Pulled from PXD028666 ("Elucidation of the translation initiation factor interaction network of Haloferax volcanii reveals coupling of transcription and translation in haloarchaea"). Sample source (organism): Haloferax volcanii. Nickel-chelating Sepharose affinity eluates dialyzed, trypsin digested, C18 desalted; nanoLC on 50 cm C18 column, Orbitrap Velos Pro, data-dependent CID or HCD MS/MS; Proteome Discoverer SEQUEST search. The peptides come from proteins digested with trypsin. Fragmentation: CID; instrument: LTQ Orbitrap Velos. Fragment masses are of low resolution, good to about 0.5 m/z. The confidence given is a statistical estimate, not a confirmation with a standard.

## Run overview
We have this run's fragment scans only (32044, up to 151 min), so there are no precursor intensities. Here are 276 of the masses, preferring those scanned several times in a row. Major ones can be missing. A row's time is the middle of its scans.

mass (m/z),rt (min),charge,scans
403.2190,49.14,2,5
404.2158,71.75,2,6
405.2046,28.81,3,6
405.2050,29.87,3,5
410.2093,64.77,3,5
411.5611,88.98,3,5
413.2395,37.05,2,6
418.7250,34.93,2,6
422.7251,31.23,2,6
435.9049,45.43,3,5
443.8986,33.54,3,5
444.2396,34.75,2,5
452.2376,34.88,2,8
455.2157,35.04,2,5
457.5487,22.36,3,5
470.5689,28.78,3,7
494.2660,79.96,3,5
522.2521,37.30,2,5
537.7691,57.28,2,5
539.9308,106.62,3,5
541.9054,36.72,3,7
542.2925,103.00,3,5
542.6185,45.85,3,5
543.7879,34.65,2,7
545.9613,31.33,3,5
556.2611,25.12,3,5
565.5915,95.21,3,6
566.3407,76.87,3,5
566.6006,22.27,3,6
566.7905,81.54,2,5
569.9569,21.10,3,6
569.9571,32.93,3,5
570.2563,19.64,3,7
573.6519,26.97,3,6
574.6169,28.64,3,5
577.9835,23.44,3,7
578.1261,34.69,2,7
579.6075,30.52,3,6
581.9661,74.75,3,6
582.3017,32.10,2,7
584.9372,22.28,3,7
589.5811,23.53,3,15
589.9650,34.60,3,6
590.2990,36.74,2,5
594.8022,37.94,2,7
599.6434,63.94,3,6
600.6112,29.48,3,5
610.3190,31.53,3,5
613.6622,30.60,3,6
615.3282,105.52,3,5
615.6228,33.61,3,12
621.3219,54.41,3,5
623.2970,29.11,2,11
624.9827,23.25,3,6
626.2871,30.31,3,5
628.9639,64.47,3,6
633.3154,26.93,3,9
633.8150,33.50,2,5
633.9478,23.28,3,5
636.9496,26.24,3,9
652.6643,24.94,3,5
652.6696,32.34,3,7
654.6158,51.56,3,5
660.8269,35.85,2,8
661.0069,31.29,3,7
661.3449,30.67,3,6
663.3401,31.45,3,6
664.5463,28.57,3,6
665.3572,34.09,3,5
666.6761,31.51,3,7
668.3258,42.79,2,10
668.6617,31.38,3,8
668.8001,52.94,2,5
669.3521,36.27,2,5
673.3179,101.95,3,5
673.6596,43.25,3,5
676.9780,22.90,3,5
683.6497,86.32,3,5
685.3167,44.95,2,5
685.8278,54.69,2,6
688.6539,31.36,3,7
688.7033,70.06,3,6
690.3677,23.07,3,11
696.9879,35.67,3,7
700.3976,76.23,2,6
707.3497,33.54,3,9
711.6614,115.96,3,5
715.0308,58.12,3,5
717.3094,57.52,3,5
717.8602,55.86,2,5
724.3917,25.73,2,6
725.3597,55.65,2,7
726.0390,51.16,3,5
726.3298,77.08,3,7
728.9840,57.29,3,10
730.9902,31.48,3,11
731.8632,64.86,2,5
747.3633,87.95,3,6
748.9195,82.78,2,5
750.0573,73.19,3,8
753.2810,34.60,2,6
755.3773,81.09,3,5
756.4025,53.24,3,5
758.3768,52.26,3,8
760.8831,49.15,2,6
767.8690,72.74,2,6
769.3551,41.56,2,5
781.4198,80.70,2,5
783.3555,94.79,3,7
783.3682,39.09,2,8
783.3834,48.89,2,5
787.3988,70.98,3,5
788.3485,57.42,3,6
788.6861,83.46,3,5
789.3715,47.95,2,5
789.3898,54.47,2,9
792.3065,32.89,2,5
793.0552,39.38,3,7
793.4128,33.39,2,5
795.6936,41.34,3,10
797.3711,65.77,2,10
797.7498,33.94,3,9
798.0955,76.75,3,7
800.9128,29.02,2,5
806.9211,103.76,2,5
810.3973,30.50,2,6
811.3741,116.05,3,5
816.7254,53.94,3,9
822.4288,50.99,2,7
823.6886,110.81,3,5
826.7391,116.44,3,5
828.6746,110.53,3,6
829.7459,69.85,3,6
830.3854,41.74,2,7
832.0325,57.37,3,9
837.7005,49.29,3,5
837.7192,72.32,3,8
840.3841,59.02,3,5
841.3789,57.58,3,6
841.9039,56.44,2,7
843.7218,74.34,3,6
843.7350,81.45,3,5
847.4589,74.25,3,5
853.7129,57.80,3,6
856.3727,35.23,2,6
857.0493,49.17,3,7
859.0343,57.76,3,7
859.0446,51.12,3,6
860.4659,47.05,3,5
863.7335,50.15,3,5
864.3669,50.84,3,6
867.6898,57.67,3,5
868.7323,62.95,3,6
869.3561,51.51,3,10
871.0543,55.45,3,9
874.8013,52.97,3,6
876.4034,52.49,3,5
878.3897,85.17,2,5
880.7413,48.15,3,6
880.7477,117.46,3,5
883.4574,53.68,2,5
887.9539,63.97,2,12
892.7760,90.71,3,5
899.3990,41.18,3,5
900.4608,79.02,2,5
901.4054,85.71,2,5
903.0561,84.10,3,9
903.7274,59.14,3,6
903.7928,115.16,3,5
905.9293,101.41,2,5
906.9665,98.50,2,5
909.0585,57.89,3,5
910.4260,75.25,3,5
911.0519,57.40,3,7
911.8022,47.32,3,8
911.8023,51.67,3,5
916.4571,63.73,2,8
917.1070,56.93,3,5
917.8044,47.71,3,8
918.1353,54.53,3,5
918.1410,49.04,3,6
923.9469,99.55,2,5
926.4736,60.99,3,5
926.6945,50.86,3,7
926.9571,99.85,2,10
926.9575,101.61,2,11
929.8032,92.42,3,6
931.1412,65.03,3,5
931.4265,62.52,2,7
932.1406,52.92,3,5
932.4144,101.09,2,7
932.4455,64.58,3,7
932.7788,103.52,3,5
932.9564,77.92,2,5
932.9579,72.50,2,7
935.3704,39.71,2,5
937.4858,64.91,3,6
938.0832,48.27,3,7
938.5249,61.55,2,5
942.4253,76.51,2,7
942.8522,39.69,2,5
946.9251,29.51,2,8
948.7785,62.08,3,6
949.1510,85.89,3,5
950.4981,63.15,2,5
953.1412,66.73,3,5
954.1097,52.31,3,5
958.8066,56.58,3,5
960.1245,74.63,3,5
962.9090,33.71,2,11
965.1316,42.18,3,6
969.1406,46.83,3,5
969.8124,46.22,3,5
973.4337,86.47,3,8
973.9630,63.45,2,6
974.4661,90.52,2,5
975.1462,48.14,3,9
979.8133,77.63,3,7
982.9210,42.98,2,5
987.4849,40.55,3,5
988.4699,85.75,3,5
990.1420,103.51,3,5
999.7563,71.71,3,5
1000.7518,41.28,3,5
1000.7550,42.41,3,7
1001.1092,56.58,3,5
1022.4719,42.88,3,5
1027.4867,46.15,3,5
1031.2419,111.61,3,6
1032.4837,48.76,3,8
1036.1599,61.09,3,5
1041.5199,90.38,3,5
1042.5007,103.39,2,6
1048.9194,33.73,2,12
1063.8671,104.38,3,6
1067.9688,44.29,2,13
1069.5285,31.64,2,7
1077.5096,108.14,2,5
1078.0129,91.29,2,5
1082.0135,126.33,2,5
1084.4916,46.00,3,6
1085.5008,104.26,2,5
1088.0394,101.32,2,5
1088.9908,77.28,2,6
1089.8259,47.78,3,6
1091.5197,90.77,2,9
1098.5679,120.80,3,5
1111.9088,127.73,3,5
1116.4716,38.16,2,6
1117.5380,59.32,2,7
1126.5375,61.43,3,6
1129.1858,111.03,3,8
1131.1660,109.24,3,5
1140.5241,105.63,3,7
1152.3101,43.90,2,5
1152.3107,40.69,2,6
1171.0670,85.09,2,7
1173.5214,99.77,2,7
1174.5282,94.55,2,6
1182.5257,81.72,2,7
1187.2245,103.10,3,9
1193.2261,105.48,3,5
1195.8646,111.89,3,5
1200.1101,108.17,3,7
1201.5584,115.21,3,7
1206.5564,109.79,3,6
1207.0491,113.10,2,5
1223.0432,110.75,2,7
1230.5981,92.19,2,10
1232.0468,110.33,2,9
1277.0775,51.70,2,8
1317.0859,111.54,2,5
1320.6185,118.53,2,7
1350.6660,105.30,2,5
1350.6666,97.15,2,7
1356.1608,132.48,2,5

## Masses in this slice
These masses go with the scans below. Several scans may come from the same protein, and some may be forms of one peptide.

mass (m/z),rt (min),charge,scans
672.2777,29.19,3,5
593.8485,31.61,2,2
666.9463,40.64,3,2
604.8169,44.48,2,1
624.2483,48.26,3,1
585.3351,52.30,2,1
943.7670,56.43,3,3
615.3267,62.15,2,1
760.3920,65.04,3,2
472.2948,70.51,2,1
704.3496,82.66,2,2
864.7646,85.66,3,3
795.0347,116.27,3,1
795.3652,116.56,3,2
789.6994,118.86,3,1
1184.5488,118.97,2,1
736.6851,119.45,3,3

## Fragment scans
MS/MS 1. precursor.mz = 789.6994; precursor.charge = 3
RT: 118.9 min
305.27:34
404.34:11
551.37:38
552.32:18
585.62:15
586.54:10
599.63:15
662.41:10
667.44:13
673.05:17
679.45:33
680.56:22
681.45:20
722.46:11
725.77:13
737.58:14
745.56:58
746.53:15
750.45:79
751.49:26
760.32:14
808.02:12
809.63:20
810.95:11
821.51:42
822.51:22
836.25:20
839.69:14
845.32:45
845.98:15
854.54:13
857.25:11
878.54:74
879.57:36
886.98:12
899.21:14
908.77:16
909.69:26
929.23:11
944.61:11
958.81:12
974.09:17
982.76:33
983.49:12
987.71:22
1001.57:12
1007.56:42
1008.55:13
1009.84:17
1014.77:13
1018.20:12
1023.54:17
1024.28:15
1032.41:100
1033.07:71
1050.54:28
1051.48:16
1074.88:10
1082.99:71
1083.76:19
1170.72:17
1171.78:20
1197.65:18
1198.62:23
ID: AMRENDFWFYEGAAQFVTGK - 99%
Protein: Uncharacterized protein (JK351_05140, A0A8T5CY16)
Annotated peaks: 305.27 = y3 | 404.34 = y4 | 551.37 = y5 | 679.45 = y6 | 750.45 = y7 | 821.51 = y8 | 878.54 = y9 | 1007.56 = y10 | 1170.72 = y11 | 1050.54 = b8 | 1197.65 = b9 | 745.56 = b11²⁺ | 809.63 = b13²⁺ | 845.32 = b14²⁺ | 982.76 = b16²⁺ | 662.41 = y6-NH3 | 1032.41 = b17²⁺ or b8-H2O | 552.32 = y5 13C | 751.49 = y7 13C | 822.51 = y8 13C | 879.57 = y9 13C | 1008.55 = y10 13C | 1051.48 = b8 13C

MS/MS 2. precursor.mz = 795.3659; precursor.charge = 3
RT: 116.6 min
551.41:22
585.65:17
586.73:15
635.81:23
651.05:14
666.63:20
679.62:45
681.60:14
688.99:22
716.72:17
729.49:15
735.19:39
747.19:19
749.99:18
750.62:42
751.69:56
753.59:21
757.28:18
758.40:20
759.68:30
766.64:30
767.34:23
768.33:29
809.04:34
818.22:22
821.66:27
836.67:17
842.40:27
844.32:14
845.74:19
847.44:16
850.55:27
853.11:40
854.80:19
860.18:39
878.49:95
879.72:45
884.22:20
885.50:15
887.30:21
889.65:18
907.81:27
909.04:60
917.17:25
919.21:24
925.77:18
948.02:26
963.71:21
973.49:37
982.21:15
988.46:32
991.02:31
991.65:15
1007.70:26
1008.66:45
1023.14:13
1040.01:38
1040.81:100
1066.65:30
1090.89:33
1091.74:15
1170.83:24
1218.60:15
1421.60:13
ID: AMRENDFW(ox)FYEGAAQFVTGK as its M+1 isotope - 60% or AM(ox)RENDFWFYEGAAQFVTGK as its M+1 isotope - 35%
The fragments leave the site open.
Protein: Uncharacterized protein (JK351_05140, A0A8T5CY16)
Annotated peaks under the best match: 551.41 = y5 | 679.62 = y6 | 750.62 = y7 | 821.66 = y8 | 878.49 = y9 | 1007.70 = y10 | 1170.83 = y11 | 1066.65 = b8 | 688.99 = b10²⁺ | 753.59 = b11²⁺ | 853.11 = b14²⁺ | 917.17 = b15²⁺ | 1040.01 = b17²⁺ | 1090.89 = b18²⁺

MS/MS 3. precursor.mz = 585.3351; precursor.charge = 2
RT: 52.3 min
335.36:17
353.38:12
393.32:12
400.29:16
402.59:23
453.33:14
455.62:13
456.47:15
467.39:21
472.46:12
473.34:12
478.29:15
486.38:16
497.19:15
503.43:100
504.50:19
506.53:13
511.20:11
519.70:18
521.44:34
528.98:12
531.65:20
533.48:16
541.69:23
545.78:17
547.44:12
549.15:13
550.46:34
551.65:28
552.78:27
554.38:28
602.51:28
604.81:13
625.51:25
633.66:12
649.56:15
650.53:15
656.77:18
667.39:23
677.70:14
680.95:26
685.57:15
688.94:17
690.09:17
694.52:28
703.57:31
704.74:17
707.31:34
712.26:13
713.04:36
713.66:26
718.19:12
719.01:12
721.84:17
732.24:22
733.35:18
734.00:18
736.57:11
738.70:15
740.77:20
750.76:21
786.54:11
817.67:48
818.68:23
ID: (pyro)-QKLNTVTLNR - 98%
Protein: ABC transporter substrate-binding protein (JK351_06255, A0A8T5C1Z5)
Annotated peaks: 503.43 = y4 | 602.51 = y5 | 703.57 = y6 | 817.67 = y7 | 353.38 = b3 | 467.39 = b4 | 486.38 = y4-NH3 | 685.57 = y6-H2O | 335.36 = b3-H2O | 550.46 = b5-H2O | 504.50 = y4 13C | 704.74 = y6 13C | 818.68 = y7 13C

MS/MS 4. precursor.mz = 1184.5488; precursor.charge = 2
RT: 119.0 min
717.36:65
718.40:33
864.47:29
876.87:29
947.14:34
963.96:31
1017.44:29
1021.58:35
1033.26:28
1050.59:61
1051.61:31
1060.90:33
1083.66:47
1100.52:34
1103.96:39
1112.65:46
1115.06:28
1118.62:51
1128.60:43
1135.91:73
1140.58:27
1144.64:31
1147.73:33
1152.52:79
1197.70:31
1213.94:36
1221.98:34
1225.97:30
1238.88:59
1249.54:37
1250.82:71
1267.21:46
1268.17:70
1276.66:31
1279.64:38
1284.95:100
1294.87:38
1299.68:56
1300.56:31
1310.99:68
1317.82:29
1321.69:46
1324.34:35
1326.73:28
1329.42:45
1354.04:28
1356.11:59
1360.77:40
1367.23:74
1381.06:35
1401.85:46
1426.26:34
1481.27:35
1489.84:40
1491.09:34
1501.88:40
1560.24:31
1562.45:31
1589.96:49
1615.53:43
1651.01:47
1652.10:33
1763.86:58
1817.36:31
ID: AMRENDFWFYEGAAQFVTGK as its M+1 isotope - 75%
Protein: Uncharacterized protein (JK351_05140, A0A8T5CY16), if the peptide is right
Annotated peaks: 1317.82 = y12 | 1651.01 = y14 | 717.36 = b6 | 864.47 = b7 | 1050.59 = b8 | 1197.70 = b9 | 1360.77 = b10 | 1489.84 = b11 | 1033.26 = b8-NH3 | 718.40 = b6 13C | 1051.61 = b8 13C | 1652.10 = y14 13C

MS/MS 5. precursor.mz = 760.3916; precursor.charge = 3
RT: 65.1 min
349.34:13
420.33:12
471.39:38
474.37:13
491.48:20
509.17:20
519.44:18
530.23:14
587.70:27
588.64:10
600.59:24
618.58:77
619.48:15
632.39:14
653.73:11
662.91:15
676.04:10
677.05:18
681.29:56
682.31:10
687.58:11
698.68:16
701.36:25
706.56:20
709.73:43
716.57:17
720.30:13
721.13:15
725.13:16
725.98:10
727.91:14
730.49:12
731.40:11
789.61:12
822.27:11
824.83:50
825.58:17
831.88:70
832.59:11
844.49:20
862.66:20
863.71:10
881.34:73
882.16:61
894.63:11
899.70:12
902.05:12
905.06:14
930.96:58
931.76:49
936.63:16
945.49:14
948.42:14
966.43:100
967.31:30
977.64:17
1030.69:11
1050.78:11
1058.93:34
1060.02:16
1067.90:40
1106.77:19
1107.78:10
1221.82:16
ID: YGQAVIAKKVDEDEDFPLNK - 99%
Protein: Uncharacterized protein (JK351_05140, A0A8T5CY16)
Annotated peaks: 471.39 = y4 | 618.58 = y5 | 862.66 = y7 | 977.64 = y8 | 1106.77 = y9 | 1221.82 = y10 | 725.13 = y12²⁺ | 824.83 = y14²⁺ | 881.34 = y15²⁺ | 930.96 = y16²⁺ | 966.43 = y17²⁺ | 349.34 = b3 | 420.33 = b4 | 519.44 = b5 | 632.39 = b6 | 530.23 = b10²⁺ | 587.70 = b11²⁺ | 709.73 = b13²⁺ | 831.88 = b15²⁺ | 905.06 = b16²⁺ | 600.59 = y5-H2O | 1058.93 = y19²⁺ or b10 | 619.48 = y5 13C | 863.71 = y7 13C | 1107.78 = y9 13C

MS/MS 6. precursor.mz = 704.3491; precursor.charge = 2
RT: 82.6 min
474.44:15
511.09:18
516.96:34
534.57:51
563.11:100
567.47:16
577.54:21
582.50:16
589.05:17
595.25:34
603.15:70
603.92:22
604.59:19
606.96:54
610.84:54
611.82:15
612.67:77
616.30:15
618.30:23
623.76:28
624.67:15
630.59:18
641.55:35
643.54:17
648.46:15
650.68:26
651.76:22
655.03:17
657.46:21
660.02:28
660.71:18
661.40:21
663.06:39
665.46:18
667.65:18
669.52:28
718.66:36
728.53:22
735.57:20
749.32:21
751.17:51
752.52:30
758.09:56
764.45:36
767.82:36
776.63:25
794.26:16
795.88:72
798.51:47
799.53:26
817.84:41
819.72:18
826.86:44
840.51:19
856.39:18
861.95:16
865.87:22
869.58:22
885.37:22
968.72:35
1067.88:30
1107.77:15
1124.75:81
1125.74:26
ID: ALVGPTAESFMER - 98%
Protein: HTH-type transcriptional regulator GlpR (glpR, D4GYE7)
Annotated peaks: 582.50 = y4 | 669.52 = y5 | 798.51 = y6 | 869.58 = y7 | 1067.88 = y9 | 534.57 = y9²⁺ | 1124.75 = y10 | 563.11 = y10²⁺ | 612.67 = y11²⁺ | 610.84 = b7 | 826.86 = b9 | 1107.77 = y10-NH3 | 611.82 = b7 13C | 799.53 = y6 13C | 1125.74 = y10 13C

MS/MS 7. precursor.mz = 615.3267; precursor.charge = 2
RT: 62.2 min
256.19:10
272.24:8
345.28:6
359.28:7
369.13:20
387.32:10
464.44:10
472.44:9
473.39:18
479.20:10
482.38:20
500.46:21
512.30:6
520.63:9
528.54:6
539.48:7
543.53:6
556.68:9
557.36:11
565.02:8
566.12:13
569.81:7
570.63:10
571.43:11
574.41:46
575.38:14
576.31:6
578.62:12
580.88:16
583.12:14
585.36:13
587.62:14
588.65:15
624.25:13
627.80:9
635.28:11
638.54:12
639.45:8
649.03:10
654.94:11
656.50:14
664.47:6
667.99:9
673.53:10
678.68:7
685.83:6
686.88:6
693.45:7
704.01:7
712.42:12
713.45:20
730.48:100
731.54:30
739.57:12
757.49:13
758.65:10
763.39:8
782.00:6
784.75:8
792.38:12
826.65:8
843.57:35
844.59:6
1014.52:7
ID: DGTILGVTNSPR - 99%
Protein: HTH-type transcriptional regulator GlpR (glpR, D4GYE7)
Annotated peaks: 272.24 = y2 | 473.39 = y4 | 574.41 = y5 | 673.53 = y6 | 730.48 = y7 | 843.57 = y8 | 387.32 = b4 | 500.46 = b5 | 557.36 = b6 | 656.50 = b7 | 757.49 = b8 | 713.45 = y7-NH3 | 256.19 = b3-H2O | 482.38 = b5-H2O | 539.48 = b6-H2O | 638.54 = b7-H2O | 739.57 = b8-H2O | 472.44 = a5 | 575.38 = y5 13C | 731.54 = y7 13C | 844.59 = y8 13C

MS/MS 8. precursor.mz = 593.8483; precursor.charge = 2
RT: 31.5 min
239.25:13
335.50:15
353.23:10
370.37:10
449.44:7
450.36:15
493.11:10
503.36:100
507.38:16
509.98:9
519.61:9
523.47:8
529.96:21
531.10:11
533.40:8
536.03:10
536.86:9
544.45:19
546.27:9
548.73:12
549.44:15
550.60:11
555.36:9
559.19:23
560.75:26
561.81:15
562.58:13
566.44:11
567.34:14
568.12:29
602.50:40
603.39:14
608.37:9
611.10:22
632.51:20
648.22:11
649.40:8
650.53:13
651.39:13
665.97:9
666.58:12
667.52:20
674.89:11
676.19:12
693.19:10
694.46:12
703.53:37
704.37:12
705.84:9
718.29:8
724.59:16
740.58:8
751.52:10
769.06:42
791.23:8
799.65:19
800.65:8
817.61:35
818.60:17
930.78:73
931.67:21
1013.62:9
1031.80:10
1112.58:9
Relative to scan 3, this peptide measures about 17.03 Da heavier. Recurring here: that scan's y4, y5, y6 and y7. Shifted by that mass: scan 3's b3 to 370.37.
ID: QKLNTVTLNR - 99%
Protein: ABC transporter substrate-binding protein (JK351_06255, A0A8T5C1Z5)
Annotated peaks: 503.36 = y4 | 602.50 = y5 | 703.53 = y6 | 817.61 = y7 | 930.78 = y8 | 529.96 = y9²⁺ | 370.37 = b3 | 239.25 = b2-H2O | 567.34 = b5-H2O | 666.58 = b6-H2O | 667.52 = b6-NH3 | 603.39 = y5 13C | 704.37 = y6 13C | 818.60 = y7 13C | 931.67 = y8 13C

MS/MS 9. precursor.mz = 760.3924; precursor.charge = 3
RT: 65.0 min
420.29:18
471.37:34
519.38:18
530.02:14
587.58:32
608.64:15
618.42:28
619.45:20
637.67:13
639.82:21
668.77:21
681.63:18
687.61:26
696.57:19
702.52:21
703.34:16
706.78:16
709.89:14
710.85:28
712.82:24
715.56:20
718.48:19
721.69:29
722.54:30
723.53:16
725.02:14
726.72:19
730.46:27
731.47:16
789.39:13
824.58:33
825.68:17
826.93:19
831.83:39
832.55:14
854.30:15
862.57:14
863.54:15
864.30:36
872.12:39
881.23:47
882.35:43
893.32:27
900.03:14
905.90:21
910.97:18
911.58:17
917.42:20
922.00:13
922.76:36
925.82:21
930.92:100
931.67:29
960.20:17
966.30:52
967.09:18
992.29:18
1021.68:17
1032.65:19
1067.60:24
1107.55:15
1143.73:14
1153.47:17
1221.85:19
The same precursor as scan 5 and at about the same time. Shared peaks include that scan's y4, y5, y7, y12²⁺, y14²⁺, y15²⁺, y16²⁺ and y17²⁺.
ID: YGQAVIAKKVDEDEDFPLNK - 99%
Protein: Uncharacterized protein (JK351_05140, A0A8T5CY16)
Annotated peaks: 471.37 = y4 | 618.42 = y5 | 862.57 = y7 | 725.02 = y12²⁺ | 824.58 = y14²⁺ | 881.23 = y15²⁺ | 930.92 = y16²⁺ | 966.30 = y17²⁺ | 420.29 = b4 | 519.38 = b5 | 530.02 = b10²⁺ | 587.58 = b11²⁺ | 831.83 = b15²⁺

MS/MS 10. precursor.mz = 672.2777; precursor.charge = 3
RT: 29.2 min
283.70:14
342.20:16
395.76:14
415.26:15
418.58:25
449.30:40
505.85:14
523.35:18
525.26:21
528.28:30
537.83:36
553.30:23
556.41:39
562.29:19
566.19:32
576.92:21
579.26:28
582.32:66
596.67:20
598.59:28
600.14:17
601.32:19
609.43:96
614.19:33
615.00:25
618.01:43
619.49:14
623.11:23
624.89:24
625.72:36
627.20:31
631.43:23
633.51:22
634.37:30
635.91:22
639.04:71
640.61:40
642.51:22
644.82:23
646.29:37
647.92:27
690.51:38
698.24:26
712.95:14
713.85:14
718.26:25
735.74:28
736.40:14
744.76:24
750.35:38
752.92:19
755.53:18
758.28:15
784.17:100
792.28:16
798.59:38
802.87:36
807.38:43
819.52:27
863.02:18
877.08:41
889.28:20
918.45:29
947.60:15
ID: M(ox)DWPHDPDGEEGSEGGRK - 99%
Protein: Uncharacterized protein (JK351_05140, A0A8T5CY16)
Annotated peaks: 633.51 = y6 | 690.51 = y7 | 819.52 = y8 | 609.43 = y12²⁺ | 784.17 = y15²⁺ | 877.08 = y16²⁺ | 449.30 = b3 | 798.59 = b6 | 505.85 = b8²⁺ | 735.74 = y14²⁺ or b13²⁺

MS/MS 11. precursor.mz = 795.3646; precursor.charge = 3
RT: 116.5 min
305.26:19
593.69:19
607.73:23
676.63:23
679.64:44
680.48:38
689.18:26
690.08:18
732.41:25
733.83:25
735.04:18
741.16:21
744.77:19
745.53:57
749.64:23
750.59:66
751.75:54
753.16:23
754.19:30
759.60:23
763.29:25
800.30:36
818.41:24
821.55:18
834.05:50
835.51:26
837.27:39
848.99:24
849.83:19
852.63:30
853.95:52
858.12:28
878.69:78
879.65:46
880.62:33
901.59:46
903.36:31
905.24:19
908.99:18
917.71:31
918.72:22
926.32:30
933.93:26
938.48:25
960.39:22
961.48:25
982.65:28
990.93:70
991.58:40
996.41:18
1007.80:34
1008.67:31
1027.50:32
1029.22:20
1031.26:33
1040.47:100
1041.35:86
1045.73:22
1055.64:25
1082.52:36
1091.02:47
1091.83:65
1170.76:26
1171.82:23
Compared with scan 1, this peptide measures about 17.00 Da heavier. Shared peaks include that scan's y3, y6, y7, y8, y9, y10 and y11. Moved by the same mass, divided by the ion's charge: that scan's b11²⁺ to 754.19, b16²⁺ to 990.93.
ID: AM(ox)REN(deam)DFWFYEGAAQFVTGK - 55% or AM(ox)RENDFWFYEGAAQFVTGK as its M+1 isotope - 10% or AMRENDFW(ox)FYEGAAQ(deam)FVTGK - 5% or AM(ox)RENDFWFYEGAAQ(deam)FVTGK - 5%
Protein: Uncharacterized protein (JK351_05140, A0A8T5CY16), if the peptide is right
Annotated peaks under the best match: 305.26 = y3 | 679.64 = y6 | 750.59 = y7 | 821.55 = y8 | 878.69 = y9 | 1007.80 = y10 | 1170.76 = y11 | 754.19 = b11²⁺ | 917.71 = b15²⁺ | 990.93 = b16²⁺ | 1040.47 = b17²⁺ | 1091.02 = b18²⁺ | 879.65 = y9 13C | 1171.82 = y11 13C

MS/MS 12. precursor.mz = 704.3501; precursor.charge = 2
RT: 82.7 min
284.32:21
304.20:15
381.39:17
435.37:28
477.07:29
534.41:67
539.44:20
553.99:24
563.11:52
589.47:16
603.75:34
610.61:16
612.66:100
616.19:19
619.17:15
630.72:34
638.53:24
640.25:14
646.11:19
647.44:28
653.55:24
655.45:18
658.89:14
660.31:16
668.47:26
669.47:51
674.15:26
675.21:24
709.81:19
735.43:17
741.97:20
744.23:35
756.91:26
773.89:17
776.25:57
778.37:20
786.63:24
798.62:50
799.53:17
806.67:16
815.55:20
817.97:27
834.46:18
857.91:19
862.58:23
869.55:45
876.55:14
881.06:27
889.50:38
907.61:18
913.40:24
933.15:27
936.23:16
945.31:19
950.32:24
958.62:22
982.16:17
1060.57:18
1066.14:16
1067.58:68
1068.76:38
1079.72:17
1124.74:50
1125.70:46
Same precursor as scan 6 and at about the same time. The peaks in common include that scan's y5, y6, y7, y9, y9²⁺, y10, y10²⁺ and y11²⁺.
ID: ALVGPTAESFMER - 99%
Protein: HTH-type transcriptional regulator GlpR (glpR, D4GYE7)
Annotated peaks: 304.20 = y2 | 435.37 = y3 | 669.47 = y5 | 798.62 = y6 | 869.55 = y7 | 1067.58 = y9 | 534.41 = y9²⁺ | 1124.74 = y10 | 563.11 = y10²⁺ | 612.66 = y11²⁺ | 284.32 = b3 | 539.44 = b6 | 610.61 = b7 | 799.53 = y6 13C | 1068.76 = y9 13C

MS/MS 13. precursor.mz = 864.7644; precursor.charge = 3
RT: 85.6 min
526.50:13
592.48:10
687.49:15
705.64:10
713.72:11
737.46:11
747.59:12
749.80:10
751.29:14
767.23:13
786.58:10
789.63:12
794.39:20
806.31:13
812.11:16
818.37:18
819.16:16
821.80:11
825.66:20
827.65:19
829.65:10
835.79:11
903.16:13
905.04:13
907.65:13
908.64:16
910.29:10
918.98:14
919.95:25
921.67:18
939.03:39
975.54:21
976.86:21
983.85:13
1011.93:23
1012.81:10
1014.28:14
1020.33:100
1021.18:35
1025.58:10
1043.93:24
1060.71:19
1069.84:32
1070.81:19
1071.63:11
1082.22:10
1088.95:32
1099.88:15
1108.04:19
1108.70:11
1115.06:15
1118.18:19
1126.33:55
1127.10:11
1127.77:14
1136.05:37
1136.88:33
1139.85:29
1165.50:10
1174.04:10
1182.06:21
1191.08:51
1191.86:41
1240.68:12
ID: IVELVSDSDGRSVESLSDHLGYSK - 90%
Protein: HTH-type transcriptional regulator GlpR (glpR, D4GYE7)
Annotated peaks: 789.63 = y14²⁺ | 918.98 = y17²⁺ | 1020.33 = y19²⁺ | 1126.33 = y21²⁺ | 1069.84 = y20²⁺ or b20²⁺

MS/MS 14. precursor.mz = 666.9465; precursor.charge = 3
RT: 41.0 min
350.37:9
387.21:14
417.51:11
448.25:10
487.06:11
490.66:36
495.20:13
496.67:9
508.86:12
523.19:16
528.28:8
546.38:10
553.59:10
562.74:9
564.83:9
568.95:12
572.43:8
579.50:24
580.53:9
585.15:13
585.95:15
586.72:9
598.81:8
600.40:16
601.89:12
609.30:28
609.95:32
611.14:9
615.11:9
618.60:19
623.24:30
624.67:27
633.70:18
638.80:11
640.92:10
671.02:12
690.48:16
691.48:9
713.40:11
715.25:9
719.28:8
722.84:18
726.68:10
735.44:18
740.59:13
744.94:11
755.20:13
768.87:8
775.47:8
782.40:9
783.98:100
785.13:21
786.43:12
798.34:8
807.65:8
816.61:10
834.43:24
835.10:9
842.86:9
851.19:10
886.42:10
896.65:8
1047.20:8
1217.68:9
Against scan 10, this peptide measures about 15.99 Da lighter. Shared peaks include that scan's y7, y12²⁺ and y15²⁺. Shifted by that mass: scan 10's b6 to 782.40.
ID: MDWPHDPDGEEGSEGGRK - 90%
Protein: Uncharacterized protein (JK351_05140, A0A8T5CY16)
Annotated peaks: 546.38 = y5 | 690.48 = y7 | 1217.68 = y12 | 609.30 = y12²⁺ | 735.44 = y14²⁺ | 490.66 = y14³⁺ | 783.98 = y15²⁺ | 523.19 = y15³⁺ | 585.15 = y16³⁺ | 782.40 = b6 | 528.28 = y5-H2O | 691.48 = y7 13C

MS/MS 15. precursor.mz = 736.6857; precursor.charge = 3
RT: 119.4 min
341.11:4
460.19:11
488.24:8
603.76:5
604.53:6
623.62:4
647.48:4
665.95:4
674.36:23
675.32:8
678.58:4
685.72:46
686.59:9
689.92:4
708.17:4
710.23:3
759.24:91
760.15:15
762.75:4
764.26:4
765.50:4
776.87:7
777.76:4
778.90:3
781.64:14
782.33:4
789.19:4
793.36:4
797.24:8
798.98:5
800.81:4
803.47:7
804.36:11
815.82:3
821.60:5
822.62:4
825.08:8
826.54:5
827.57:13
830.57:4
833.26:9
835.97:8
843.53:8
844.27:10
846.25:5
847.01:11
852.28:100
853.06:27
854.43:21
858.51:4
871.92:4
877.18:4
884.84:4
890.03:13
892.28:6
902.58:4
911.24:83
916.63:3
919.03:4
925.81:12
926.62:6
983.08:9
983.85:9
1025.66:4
ID: ENDFWFYEGAAQFVTGKKA - 90%
Protein: Uncharacterized protein (JK351_05140, A0A8T5CY16)
Annotated peaks: 685.72 = y13²⁺ | 759.24 = y14²⁺ | 852.28 = y15²⁺ | 925.81 = y16²⁺ | 983.08 = y17²⁺ | 488.24 = b4-H2O | 674.36 = b5-H2O | 675.32 = b5-H2O 13C

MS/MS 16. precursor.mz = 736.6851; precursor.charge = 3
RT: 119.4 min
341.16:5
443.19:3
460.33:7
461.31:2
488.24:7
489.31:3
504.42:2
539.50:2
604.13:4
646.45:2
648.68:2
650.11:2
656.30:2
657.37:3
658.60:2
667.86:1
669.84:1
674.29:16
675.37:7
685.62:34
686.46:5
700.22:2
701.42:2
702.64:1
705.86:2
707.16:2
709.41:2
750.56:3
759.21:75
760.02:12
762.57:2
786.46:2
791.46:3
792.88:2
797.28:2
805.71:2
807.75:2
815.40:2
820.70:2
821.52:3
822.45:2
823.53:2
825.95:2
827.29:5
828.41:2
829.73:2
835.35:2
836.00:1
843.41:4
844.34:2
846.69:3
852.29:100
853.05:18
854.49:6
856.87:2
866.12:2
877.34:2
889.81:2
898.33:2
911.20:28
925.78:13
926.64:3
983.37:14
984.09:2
Same precursor as scan 15 and at about the same time. Shared peaks include that scan's y13²⁺, y14²⁺, y15²⁺, y16²⁺ and y17²⁺.
ID: ENDFWFYEGAAQFVTGKKA - 99%
Protein: Uncharacterized protein (JK351_05140, A0A8T5CY16)
Annotated peaks: 539.50 = y11²⁺ | 604.13 = y12²⁺ | 685.62 = y13²⁺ | 759.21 = y14²⁺ | 852.29 = y15²⁺ | 925.78 = y16²⁺ | 983.37 = y17²⁺ | 488.24 = b4-H2O | 674.29 = b5-H2O | 489.31 = b4-H2O 13C | 675.37 = b5-H2O 13C

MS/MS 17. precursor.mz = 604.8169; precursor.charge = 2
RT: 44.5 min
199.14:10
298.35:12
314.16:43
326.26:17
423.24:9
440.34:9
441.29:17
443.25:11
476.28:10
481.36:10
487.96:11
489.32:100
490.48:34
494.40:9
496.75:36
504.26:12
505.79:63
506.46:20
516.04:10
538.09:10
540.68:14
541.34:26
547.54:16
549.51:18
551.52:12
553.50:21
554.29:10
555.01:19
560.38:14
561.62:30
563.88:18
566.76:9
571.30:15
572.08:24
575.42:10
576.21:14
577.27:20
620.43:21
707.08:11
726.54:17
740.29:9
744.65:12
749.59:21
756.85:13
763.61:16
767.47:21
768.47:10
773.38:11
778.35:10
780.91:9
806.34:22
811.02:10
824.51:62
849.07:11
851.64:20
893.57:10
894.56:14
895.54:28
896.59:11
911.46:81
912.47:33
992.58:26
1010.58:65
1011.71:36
ID: VVVSGTDQTFR - 99%
Protein: Thymidine kinase (tdk, A0A558GC22)
Annotated peaks: 423.24 = y3 | 551.52 = y4 | 767.47 = y6 | 824.51 = y7 | 911.46 = y8 | 1010.58 = y9 | 505.79 = y9²⁺ | 199.14 = b2 | 298.35 = b3 | 992.58 = y9-H2O | 912.47 = y8 13C | 1011.71 = y9 13C

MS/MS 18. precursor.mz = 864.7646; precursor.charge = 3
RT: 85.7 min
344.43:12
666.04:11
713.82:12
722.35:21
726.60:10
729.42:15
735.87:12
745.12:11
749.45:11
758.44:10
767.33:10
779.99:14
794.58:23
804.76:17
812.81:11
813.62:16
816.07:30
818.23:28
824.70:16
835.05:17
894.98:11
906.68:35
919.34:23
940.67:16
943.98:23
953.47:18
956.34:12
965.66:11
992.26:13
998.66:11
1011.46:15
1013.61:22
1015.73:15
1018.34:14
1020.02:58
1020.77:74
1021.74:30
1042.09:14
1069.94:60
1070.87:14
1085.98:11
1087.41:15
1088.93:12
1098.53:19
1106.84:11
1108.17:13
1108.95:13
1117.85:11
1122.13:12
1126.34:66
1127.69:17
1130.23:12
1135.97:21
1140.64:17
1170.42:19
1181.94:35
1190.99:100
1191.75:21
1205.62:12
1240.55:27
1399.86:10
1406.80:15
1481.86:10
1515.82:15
The same precursor as scan 13 and at about the same time. Recurring here: that scan's y17²⁺, y19²⁺ and y21²⁺.
ID: IVELVSDSDGRSVESLSDHLGYSK - 99%
Protein: HTH-type transcriptional regulator GlpR (glpR, D4GYE7)
Annotated peaks: 906.68 = y8 | 818.23 = y15²⁺ | 919.34 = y17²⁺ | 1020.02 = y19²⁺ | 1126.34 = y21²⁺ | 1190.99 = y22²⁺ | 1013.61 = b19²⁺ | 1098.53 = b21²⁺ | 835.05 = b16-H2O²⁺ | 1069.94 = b20²⁺ or y20²⁺ | 1240.55 = y23²⁺ or b12-H2O

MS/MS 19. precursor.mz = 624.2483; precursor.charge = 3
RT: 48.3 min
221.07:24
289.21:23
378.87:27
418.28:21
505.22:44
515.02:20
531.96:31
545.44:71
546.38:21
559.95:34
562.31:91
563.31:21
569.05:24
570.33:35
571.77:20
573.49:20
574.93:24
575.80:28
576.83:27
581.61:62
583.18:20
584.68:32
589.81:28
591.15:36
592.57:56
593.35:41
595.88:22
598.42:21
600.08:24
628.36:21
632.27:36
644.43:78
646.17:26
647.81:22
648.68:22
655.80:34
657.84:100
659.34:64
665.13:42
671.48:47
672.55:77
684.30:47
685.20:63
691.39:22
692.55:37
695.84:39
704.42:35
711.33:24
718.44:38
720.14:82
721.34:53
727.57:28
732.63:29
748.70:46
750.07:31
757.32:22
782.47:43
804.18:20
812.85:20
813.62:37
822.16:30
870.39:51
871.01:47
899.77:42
Compared with scan 14, the neutral mass is about 128.09 Da lighter. Shared peaks include that scan's b6. Shifted by that mass, divided by the ion's charge: scan 14's y5 to 418.28 (y4 here), y7 to 562.31 (y6 here), y12²⁺ to 545.44 (y11²⁺ here), y14²⁺ to 671.48 (y13²⁺ here), y15²⁺ to 720.14 (y14²⁺ here).
ID: MDWPHDPDGEEGSEGGR - 99%
Protein: Uncharacterized protein (JK351_05140, A0A8T5CY16)
Annotated peaks: 289.21 = y3 | 418.28 = y4 | 505.22 = y5 | 562.31 = y6 | 691.39 = y7 | 545.44 = y11²⁺ | 671.48 = y13²⁺ | 720.14 = y14²⁺ | 812.85 = y15²⁺ | 870.39 = y16²⁺ | 782.47 = b6 | 591.15 = b10²⁺ | 727.57 = b13²⁺ | 563.31 = y6 13C

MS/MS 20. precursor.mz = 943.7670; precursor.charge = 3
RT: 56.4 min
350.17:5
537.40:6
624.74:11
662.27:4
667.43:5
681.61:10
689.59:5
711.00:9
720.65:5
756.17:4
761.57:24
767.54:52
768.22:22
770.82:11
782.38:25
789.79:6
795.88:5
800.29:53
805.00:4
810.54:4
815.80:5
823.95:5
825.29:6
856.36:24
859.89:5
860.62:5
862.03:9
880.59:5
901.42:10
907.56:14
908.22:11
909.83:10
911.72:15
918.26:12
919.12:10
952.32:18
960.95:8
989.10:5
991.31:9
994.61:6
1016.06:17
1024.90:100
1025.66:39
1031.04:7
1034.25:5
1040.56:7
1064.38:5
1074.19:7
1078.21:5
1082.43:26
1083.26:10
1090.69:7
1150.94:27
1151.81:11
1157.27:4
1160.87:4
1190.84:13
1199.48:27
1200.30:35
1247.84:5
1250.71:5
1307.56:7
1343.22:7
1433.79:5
Relative to scan 14, this peptide measures about 830.46 Da heavier. The peaks in common include scan 14's b6. Shifted by that mass, divided by the ion's charge: that scan's y12²⁺ to 1024.90 (y20²⁺ here), y14²⁺ to 1150.94 (y22²⁺ here), y14³⁺ to 767.54 (y22³⁺ here), y15²⁺ to 1199.48 (y23²⁺ here), y16³⁺ to 862.03 (y24³⁺ here).
ID: MDWPHDPDGEEGSEGGRKYGQAVIAK - 90%
Protein: Uncharacterized protein (JK351_05140, A0A8T5CY16)
Annotated peaks: 1190.84 = y11 | 1247.84 = y12 | 624.74 = y12²⁺ | 825.29 = y16²⁺ | 1024.90 = y20²⁺ | 1082.43 = y21²⁺ | 1150.94 = y22²⁺ | 767.54 = y22³⁺ | 1199.48 = y23²⁺ | 862.03 = y24³⁺ | 667.43 = b5 | 782.38 = b6 | 991.31 = b18²⁺ | 1200.30 = b22²⁺

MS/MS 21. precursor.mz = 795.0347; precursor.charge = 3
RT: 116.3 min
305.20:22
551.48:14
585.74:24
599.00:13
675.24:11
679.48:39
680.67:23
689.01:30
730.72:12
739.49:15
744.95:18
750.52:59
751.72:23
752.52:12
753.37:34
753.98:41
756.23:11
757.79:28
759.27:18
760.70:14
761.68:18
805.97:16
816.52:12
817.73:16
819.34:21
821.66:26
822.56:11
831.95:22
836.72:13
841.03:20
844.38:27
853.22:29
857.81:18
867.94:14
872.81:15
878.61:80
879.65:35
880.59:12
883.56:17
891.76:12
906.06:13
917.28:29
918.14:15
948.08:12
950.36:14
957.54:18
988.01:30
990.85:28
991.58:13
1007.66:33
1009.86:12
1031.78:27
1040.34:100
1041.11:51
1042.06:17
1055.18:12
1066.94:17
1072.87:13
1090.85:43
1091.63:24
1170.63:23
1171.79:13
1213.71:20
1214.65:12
Compared with scan 1, the neutral mass is about 16.01 Da heavier. The peaks in common include that scan's y3, y5, y6, y7, y8, y9, y10 and y11. Shifted by that mass, divided by the ion's charge: that scan's b9 to 1213.71, b11²⁺ to 753.37, b14²⁺ to 853.22, b16²⁺ to 990.85.
ID: AM(ox)RENDFWFYEGAAQFVTGK - 99%
Protein: Uncharacterized protein (JK351_05140, A0A8T5CY16)
Annotated peaks: 305.20 = y3 | 551.48 = y5 | 679.48 = y6 | 750.52 = y7 | 821.66 = y8 | 878.61 = y9 | 1007.66 = y10 | 1170.63 = y11 | 883.56 = y15²⁺ | 1213.71 = b9 | 689.01 = b10²⁺ | 753.37 = b11²⁺ | 853.22 = b14²⁺ | 917.28 = b15²⁺ | 990.85 = b16²⁺ | 1040.34 = b17²⁺ | 1090.85 = b18²⁺ | 817.73 = b13²⁺ or y14-NH3²⁺ | 822.56 = y8 13C | 879.65 = y9 13C | 1171.79 = y11 13C | 1214.65 = b9 13C

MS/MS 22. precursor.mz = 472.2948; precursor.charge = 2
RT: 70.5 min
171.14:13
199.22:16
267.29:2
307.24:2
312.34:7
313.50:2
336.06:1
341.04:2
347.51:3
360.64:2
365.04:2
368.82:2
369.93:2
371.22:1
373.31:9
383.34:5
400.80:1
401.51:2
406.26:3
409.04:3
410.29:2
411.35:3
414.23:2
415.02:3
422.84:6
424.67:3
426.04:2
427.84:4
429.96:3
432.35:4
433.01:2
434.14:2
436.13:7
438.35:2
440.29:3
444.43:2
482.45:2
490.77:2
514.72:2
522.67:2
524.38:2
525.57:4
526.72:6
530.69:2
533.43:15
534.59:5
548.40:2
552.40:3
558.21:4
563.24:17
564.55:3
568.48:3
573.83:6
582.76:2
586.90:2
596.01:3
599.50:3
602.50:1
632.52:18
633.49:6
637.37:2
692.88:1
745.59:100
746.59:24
ID: VVLVADLSK - 99%
Protein: HTH-type transcriptional regulator GlpR (glpR, D4GYE7)
Annotated peaks: 533.43 = y5 | 632.52 = y6 | 745.59 = y7 | 373.31 = y7²⁺ | 199.22 = b2 | 312.34 = b3 | 411.35 = b4 | 482.45 = b5 | 444.43 = y4-H2O | 171.14 = a2 | 534.59 = y5 13C | 633.49 = y6 13C | 746.59 = y7 13C

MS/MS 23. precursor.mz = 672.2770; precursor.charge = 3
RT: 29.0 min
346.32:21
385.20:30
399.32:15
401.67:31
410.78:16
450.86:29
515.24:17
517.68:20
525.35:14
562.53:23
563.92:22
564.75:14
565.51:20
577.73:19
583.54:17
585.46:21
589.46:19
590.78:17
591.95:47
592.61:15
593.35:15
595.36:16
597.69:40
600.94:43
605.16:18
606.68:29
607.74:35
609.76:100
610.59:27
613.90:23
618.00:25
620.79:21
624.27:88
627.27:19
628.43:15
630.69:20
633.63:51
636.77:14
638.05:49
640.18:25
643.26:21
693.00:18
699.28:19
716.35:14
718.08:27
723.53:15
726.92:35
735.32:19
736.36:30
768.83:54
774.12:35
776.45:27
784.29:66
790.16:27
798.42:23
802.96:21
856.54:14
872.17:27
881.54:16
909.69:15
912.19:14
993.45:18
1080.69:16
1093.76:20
The same precursor as scan 10 and at about the same time. Shared peaks include that scan's b6, y6, y12²⁺ and y15²⁺.
ID: M(ox)DWPHDPDGEEGSEGGRK - 70%
Protein: Uncharacterized protein (JK351_05140, A0A8T5CY16), if the peptide is right
Annotated peaks: 633.63 = y6 | 609.76 = y12²⁺ | 784.29 = y15²⁺ | 798.42 = b6 | 525.35 = b9-H2O²⁺ | 735.32 = y14²⁺ or b13²⁺

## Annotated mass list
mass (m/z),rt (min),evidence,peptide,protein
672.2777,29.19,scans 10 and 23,M(ox)DWPHDPDGEEGSEGGRK,Uncharacterized protein (A0A8T5CY16)
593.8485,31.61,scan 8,QKLNTVTLNR,ABC transporter substrate-binding protein (A0A8T5C1Z5)
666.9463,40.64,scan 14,MDWPHDPDGEEGSEGGRK,Uncharacterized protein (A0A8T5CY16)
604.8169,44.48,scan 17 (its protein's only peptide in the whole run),VVVSGTDQTFR,tdk (rests on one peptide)
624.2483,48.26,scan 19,MDWPHDPDGEEGSEGGR,Uncharacterized protein (A0A8T5CY16)
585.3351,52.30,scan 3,(pyro)-QKLNTVTLNR,ABC transporter substrate-binding protein (A0A8T5C1Z5)
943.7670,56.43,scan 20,MDWPHDPDGEEGSEGGRKYGQAVIAK,Uncharacterized protein (A0A8T5CY16)
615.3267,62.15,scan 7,DGTILGVTNSPR,glpR
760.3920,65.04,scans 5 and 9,YGQAVIAKKVDEDEDFPLNK,Uncharacterized protein (A0A8T5CY16)
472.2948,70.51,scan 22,VVLVADLSK,glpR
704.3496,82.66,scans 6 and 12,ALVGPTAESFMER,glpR
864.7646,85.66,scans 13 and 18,IVELVSDSDGRSVESLSDHLGYSK,glpR
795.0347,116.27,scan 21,AM(ox)RENDFWFYEGAAQFVTGK,Uncharacterized protein (A0A8T5CY16)
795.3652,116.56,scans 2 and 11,AMRENDFW(ox)FYEGAAQFVTGK as its M+1 isotope (site uncertain),Uncharacterized protein (A0A8T5CY16)
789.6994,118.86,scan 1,AMRENDFWFYEGAAQFVTGK,Uncharacterized protein (A0A8T5CY16)
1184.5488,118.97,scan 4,AMRENDFWFYEGAAQFVTGK as its M+1 isotope (uncertain),"Uncharacterized protein (A0A8T5CY16), if the peptide is right"
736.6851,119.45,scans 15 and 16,ENDFWFYEGAAQFVTGKKA,Uncharacterized protein (A0A8T5CY16)

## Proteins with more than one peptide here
- Scans 1, 2, 5, 9, 10, 14, 15, 16, 19, 20 and 21: 6 peptides of Uncharacterized protein (JK351_05140, A0A8T5CY16). These scans cover residues 1-38 and 85-106 of its 106 residues. Scans 4, 11 and 23 may belong here too.
- Scans 6, 7, 12, 13, 18 and 22: 4 peptides of HTH-type transcriptional regulator GlpR (glpR, D4GYE7). These scans cover residues 10-33, 114-125, 150-162 and 202-210 of its 255 residues.